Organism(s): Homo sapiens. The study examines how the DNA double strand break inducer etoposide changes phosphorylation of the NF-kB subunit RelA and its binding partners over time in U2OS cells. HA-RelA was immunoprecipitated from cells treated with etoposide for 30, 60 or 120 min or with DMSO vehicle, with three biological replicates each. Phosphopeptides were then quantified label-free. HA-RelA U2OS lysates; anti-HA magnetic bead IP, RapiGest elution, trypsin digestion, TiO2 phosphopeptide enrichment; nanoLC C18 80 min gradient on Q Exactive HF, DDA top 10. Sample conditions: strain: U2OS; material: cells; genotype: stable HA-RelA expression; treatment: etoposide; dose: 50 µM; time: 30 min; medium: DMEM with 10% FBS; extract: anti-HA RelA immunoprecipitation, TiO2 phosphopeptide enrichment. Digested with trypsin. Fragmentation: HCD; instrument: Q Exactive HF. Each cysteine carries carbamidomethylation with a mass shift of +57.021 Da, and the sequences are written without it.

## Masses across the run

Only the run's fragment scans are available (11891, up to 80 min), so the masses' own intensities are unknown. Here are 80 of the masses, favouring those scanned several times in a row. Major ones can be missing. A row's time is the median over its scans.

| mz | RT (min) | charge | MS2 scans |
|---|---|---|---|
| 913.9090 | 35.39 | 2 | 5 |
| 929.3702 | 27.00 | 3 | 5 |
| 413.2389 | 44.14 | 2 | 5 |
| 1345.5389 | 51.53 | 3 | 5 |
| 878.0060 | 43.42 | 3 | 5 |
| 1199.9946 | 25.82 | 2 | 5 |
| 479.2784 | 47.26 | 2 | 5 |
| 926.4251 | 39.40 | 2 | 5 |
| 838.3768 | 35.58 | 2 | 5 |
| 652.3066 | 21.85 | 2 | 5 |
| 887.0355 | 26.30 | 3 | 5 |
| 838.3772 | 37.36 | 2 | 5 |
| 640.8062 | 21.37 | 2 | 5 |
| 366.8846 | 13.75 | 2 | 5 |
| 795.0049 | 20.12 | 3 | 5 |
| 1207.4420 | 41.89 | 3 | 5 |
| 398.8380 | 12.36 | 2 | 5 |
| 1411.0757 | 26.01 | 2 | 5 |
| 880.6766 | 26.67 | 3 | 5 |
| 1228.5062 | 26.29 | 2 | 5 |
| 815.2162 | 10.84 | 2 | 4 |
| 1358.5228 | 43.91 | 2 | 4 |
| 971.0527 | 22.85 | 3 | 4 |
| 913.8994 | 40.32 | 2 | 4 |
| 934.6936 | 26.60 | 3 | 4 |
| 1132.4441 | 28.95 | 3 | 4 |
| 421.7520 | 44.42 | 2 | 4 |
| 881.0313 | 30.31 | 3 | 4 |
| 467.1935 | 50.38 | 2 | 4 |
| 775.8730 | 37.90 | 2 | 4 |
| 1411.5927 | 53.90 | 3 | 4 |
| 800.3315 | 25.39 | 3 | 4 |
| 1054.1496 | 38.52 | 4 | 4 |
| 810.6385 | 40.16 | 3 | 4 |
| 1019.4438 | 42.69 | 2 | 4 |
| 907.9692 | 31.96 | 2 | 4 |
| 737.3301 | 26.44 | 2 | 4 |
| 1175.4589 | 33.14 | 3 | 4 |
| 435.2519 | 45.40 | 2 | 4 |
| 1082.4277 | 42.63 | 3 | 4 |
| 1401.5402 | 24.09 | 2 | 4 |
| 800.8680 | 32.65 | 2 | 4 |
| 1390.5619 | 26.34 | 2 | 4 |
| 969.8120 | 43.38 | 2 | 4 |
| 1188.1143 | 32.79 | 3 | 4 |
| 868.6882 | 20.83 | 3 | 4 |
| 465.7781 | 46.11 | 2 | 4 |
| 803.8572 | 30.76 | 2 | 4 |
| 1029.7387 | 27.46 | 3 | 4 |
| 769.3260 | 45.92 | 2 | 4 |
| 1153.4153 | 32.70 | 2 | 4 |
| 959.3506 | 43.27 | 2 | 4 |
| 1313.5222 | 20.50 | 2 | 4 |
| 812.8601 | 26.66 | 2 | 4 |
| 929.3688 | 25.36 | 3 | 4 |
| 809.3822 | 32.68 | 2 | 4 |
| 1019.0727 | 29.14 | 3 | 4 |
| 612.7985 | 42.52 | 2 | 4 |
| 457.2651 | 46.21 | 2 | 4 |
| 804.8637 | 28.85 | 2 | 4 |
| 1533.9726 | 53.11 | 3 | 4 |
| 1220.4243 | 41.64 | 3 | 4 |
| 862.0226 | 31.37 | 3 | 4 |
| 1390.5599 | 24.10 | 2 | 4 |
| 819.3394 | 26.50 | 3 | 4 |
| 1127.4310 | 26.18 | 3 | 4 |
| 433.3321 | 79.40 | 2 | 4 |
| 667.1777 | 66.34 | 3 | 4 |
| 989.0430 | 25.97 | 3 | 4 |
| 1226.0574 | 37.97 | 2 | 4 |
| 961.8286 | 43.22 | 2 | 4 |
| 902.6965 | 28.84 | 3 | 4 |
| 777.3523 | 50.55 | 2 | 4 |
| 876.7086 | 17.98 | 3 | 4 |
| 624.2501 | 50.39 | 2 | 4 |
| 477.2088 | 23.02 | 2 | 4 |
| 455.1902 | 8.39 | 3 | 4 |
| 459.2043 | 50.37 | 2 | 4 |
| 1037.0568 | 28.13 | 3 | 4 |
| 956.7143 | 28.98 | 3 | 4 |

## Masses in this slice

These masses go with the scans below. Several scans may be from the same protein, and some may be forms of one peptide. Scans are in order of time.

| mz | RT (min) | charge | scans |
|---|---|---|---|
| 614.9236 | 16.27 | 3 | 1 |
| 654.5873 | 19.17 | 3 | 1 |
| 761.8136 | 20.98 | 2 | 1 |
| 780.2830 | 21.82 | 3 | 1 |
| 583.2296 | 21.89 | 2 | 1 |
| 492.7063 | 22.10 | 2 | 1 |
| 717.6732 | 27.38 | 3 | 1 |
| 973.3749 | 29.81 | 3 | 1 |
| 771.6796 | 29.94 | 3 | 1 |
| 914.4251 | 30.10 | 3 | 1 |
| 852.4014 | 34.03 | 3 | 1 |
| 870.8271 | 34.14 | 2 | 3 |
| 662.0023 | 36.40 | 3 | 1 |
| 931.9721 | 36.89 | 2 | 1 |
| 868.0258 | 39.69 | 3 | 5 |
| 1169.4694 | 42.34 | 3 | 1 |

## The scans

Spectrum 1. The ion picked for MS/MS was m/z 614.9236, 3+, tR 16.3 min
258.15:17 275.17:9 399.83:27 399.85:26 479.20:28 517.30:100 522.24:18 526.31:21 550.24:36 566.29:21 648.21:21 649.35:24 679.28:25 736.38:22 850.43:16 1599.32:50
Leading candidate: HS(+79.97)AGSGAEESNSSSTVQK
Confidence: tentative, 50%
Next best: HSAGS(+79.97)GAEESNSSSTVQK (tentative, 40%)
Source protein: UPF0688 protein C1orf174 (C1orf174, Q8IYL3)
Interpreted peaks, assuming the first:
ion	m/z
b7-98	550.24
b6-98	479.20
b8-98	679.28
y6	649.35
y7	736.38
b7	648.21
y2-17	258.15
y8	850.43
y2	275.17

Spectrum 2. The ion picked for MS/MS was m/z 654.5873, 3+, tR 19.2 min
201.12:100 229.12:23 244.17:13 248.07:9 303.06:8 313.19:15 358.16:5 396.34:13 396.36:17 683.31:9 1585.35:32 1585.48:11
Leading candidate: DLESCSDDDNQGSKS(+79.97)PK
Confidence: good, 85%
Next best: DLESCSDDDNQGS(+79.97)KSPK (speculative, 5%)
Source protein: G patch domain-containing protein 4 (GPATCH4, Q5T3I0)
Interpreted peaks, assuming the first:
ion	m/z
a2	201.12
b2	229.12
y3-98	313.19
y2	244.17
internal SC	248.07
y6	683.31
b3	358.16

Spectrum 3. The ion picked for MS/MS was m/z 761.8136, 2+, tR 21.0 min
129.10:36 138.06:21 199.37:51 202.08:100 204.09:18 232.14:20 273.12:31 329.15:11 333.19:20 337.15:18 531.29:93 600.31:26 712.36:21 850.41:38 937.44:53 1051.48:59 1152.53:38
Leading candidate: SNATNSSYS(+79.97)PTTGR
Confidence: good, 95%
Source protein: Rho guanine nucleotide exchange factor TIAM1 (TIAM1, Q13009)
Interpreted peaks:
ion	m/z
b2	202.08
y5	531.29
y10-98	1051.48
y9-98	937.44
y11-98	1152.53
y8-98	850.41
b3	273.12
y6-98	600.31
y2	232.14
y3	333.19

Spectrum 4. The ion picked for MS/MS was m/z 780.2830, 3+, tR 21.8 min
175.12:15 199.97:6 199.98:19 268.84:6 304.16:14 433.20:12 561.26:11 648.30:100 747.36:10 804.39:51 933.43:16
Leading candidate: SGPCSSSSDSDS(+79.97)GDEGVSQEER
Confidence: speculative, 15%
Next best: SGPCSSSSDS(+79.97)DSGDEGVSQEER (speculative, 15%); SGPCSSS(+79.97)SDSDSGDEGVSQEER (speculative, 10%); SGPCSSSS(+79.97)DSDSGDEGVSQEER (speculative, 10%)
Source protein: a variant or close relative of NF-kappa-B inhibitor beta (NFKBIB, Q15653), if the peptide is right
Interpreted peaks, assuming the first:
ion	m/z
y5	648.30
y7	804.39
y8	933.43
y1	175.12
y2	304.16
y3	433.20
y4	561.26
y6	747.36

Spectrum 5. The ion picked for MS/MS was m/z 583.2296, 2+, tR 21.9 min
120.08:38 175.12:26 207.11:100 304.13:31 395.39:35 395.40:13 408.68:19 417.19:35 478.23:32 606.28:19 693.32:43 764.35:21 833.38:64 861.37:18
Leading candidate: SFS(+79.97)ASQSTDR
Confidence: firm, 99%
Source protein: Zinc finger and BTB domain-containing protein 21 (ZBTB21, Q9ULJ3)
Interpreted peaks:
ion	m/z
a2	207.11
y8-98	833.38
y6	693.32
immonium F	120.08
y8-98^2	417.19
y4	478.23
b3-98	304.13
y1	175.12
y7	764.35
y5	606.28

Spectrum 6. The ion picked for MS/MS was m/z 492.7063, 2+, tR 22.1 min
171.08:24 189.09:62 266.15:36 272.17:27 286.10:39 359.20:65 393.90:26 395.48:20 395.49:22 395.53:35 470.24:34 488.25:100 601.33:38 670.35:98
Leading candidate: SES(+79.97)LESPR
Confidence: fair, 75%
Next best: S(+79.97)ESLESPR (speculative, 25%)
Source protein: Rho guanine nucleotide exchange factor 2 (ARHGEF2, Q92974)
Interpreted peaks, assuming the first:
ion	m/z
y4	488.25
y6-98	670.35
y3	359.20
a2	189.09
b3-98	286.10
y5	601.33
y4-18	470.24
y2	272.17

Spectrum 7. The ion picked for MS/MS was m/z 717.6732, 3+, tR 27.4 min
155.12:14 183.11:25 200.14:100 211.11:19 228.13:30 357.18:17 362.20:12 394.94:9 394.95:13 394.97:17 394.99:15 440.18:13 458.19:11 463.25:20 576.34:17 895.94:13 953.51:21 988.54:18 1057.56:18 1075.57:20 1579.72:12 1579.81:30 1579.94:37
Leading candidate: NLETSSAFQSSS(+79.97)QKLTSQK
Confidence: tentative, 40%
Next best: NLETSSAFQSS(+79.97)SQKLTSQK (speculative, 30%); NLETSSAFQS(+79.97)SSQKLTSQK (speculative, 10%)
Source protein: Zinc finger protein 281 (ZNF281, Q9Y2X9)
Interpreted peaks, assuming the first:
ion	m/z
a2	200.14
b2	228.13
y4	463.25
y10-98	1075.57
b2-17	211.11
y9-98	988.54
y5	576.34
b3	357.18
y3	362.20

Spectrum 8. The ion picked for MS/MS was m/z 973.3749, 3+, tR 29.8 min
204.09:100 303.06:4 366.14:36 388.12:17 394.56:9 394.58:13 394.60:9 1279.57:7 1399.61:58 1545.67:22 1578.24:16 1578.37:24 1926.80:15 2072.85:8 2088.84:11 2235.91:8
Leading candidate: unknown

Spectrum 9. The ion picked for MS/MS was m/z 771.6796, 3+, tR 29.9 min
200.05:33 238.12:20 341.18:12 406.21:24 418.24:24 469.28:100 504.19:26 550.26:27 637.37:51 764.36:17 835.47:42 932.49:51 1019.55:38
Leading candidate: ESAAPAS(+79.97)PAPS(+79.97)PAPSPTPAPPQK
Confidence: tentative, 40%
Next best: ES(+79.97)AAPASPAPS(+79.97)PAPSPTPAPPQK (speculative, 15%)
Source protein: MAP7 domain-containing protein 1 (MAP7D1, Q3KQU3), if the peptide is right
Interpreted peaks, assuming the first:
ion	m/z
y4	469.28
y6	637.37
y8	835.47
y10	1019.55
internal PAS(+79.97)PA	504.19
y8^2	418.24
b9-98	764.36

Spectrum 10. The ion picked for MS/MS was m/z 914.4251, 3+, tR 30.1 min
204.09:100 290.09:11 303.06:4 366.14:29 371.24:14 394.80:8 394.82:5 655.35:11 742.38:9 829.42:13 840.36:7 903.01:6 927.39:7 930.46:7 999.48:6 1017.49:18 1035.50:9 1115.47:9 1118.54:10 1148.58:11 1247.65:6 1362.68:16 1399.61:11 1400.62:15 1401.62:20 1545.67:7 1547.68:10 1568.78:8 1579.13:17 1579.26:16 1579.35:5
Leading candidate: KVTGTEGSSSTLVDYTSTSSTGGS(+79.97)PVR
Confidence: fair, 80%
Next best: KVTGTEGSSSTLVDYTSTSST(+79.97)GGSPVR (speculative, 10%)
Source protein: E3 ubiquitin-protein ligase RBBP6 (RBBP6, Q7Z6E9)
Interpreted peaks, assuming the first:
ion	m/z
b11-18	1017.49
b14	1362.68
y3	371.24
b12	1148.58
y12-98	1118.54
b11	1035.50
y11	1115.47
y9	927.39
y10-98	930.46
y8	840.36
b13	1247.65

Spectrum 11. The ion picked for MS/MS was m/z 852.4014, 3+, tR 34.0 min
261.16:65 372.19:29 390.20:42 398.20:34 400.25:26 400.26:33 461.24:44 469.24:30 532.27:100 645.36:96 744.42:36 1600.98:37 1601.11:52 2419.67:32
Leading candidate: EAPATQASSTTQLT(+79.97)DTQVLAAENK
Confidence: tentative, 45%
Next best: EAPATQAS(+79.97)STTQLTDTQVLAAENK (speculative, 10%); EAPATQASSTTQLTDT(+79.97)QVLAAENK (speculative, 10%); EAPATQASS(+79.97)TTQLTDTQVLAAENK (speculative, 10%)
Source protein: Melanoma-associated antigen D2 (MAGED2, Q9UNF1), if the peptide is right
Interpreted peaks, assuming the first:
ion	m/z
y5	532.27
y6	645.36
y2	261.16
y4	461.24
y3	390.20
y7	744.42
internal PATQ	398.20
internal PATQA	469.24
y3-18	372.19

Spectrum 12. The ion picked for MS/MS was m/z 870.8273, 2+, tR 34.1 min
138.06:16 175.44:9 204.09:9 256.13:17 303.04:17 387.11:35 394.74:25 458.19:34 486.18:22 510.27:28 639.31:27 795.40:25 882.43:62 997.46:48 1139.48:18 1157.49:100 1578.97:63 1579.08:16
Leading candidate: DSDS(+79.97)VCDSGVETSFR
Confidence: fair, 75%
Next best: DS(+79.97)DSVCDSGVETSFR (speculative, 20%)
Source protein: Nuclear factor NF-kappa-B p105 subunit (NFKB1, P19838)
Interpreted peaks, assuming the first:
ion	m/z
y10	1157.49
y8	882.43
y9	997.46
b4-98	387.11
y4	510.27
y5	639.31
y7	795.40
b5-98	486.18
y10-18	1139.48

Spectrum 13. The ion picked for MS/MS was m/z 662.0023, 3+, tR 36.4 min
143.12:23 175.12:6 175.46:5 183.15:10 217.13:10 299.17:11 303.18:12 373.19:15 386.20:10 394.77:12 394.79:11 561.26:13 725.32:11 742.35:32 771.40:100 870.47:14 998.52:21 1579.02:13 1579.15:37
Leading candidate: LLTQEWVQENYLEYR
Confidence: tentative, 45%
Source protein: Melanoma-associated antigen 8 (MAGEA8, P43361), if the peptide is right
Interpreted peaks:
ion	m/z
b6	771.40
b8	998.52
b7	870.47
y1	175.12

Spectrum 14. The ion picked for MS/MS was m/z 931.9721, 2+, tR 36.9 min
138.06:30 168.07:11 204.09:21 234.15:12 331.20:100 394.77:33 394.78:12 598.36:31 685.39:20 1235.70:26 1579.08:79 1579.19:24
Leading candidate: GGTSQVGS(+79.97)PTLLSPAVPSK
Confidence: fair, 75%
Next best: GGTSQVGSPT(+79.97)LLSPAVPSK (speculative, 10%)
Source protein: Structure-specific endonuclease subunit SLX4 (SLX4, Q8IY92)
Interpreted peaks, assuming the first:
ion	m/z
y3	331.20
y6	598.36
y13-98	1235.70
y7	685.39
y2	234.15

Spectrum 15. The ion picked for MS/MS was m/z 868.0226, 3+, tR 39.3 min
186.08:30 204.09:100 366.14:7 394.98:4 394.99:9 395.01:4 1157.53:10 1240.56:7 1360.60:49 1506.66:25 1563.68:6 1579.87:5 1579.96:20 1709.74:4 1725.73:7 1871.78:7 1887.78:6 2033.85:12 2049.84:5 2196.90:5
Leading candidate: unknown

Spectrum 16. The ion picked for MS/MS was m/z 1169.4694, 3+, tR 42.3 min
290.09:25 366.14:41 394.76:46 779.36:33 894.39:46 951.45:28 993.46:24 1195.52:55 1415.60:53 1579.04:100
Leading candidate: ATEDFLGSSSGYSSEDDY(+79.97)VGYSDVDQQSSSSR isolated at M+1
Confidence: speculative, 15%
Next best: ATEDFLGSSSGY(+79.97)SSEDDYVGYSDVDQQSSSSR isolated at M+1 (speculative, 15%); ATEDFLGS(+79.97)SSGYSSEDDYVGYSDVDQQSSSSR isolated at M+1 (speculative, 5%); ATEDFLGSS(+79.97)SGYSSEDDYVGYSDVDQQSSSSR isolated at M+1 (speculative, 5%)
Source protein: SUN domain-containing protein 2 (SUN2, Q9UH99), if the peptide is right
Interpreted peaks, assuming the first:
ion	m/z
y11	1195.52
y13	1415.60
y8	894.39
y7	779.36
y9	993.46

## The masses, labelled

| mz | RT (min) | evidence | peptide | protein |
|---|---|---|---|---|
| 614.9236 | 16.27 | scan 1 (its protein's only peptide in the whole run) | HS(+79.97)AGSGAEESNSSSTVQK (site uncertain) | C1orf174 (rests on one peptide) |
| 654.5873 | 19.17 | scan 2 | DLESCSDDDNQGSKS(+79.97)PK (site uncertain) | GPATCH4 |
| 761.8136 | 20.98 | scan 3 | SNATNSSYS(+79.97)PTTGR | TIAM1 |
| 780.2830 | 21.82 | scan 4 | SGPCSSSSDSDS(+79.97)GDEGVSQEER (only a guess) | a variant or close relative of NFKBIB, if the peptide is right |
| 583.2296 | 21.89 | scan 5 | SFS(+79.97)ASQSTDR | ZBTB21 |
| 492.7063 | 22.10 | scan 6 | SES(+79.97)LESPR (site uncertain) | ARHGEF2 |
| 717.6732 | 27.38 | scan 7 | NLETSSAFQSSS(+79.97)QKLTSQK (site uncertain) | ZNF281 |
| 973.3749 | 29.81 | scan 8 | unknown | - |
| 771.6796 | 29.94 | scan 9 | ESAAPAS(+79.97)PAPS(+79.97)PAPSPTPAPPQK (only a guess) | MAP7D1, if the peptide is right |
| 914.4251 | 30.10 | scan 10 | KVTGTEGSSSTLVDYTSTSSTGGS(+79.97)PVR (site uncertain) | RBBP6 |
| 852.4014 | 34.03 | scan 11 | EAPATQASSTTQLT(+79.97)DTQVLAAENK (only a guess) | MAGED2, if the peptide is right |
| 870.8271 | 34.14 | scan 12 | DSDS(+79.97)VCDSGVETSFR (site uncertain) | NFKB1 |
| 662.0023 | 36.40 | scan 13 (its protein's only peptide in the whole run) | LLTQEWVQENYLEYR (only a guess) | MAGEA8, if the peptide is right (rests on one peptide) |
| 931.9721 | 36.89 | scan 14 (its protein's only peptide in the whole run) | GGTSQVGS(+79.97)PTLLSPAVPSK (site uncertain) | SLX4 (rests on one peptide) |
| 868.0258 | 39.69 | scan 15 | unknown | - |
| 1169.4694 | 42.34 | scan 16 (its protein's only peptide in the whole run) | ATEDFLGSSSGYSSEDDY(+79.97)VGYSDVDQQSSSSR isolated at M+1 (only a guess) | SUN2, if the peptide is right (rests on one peptide) |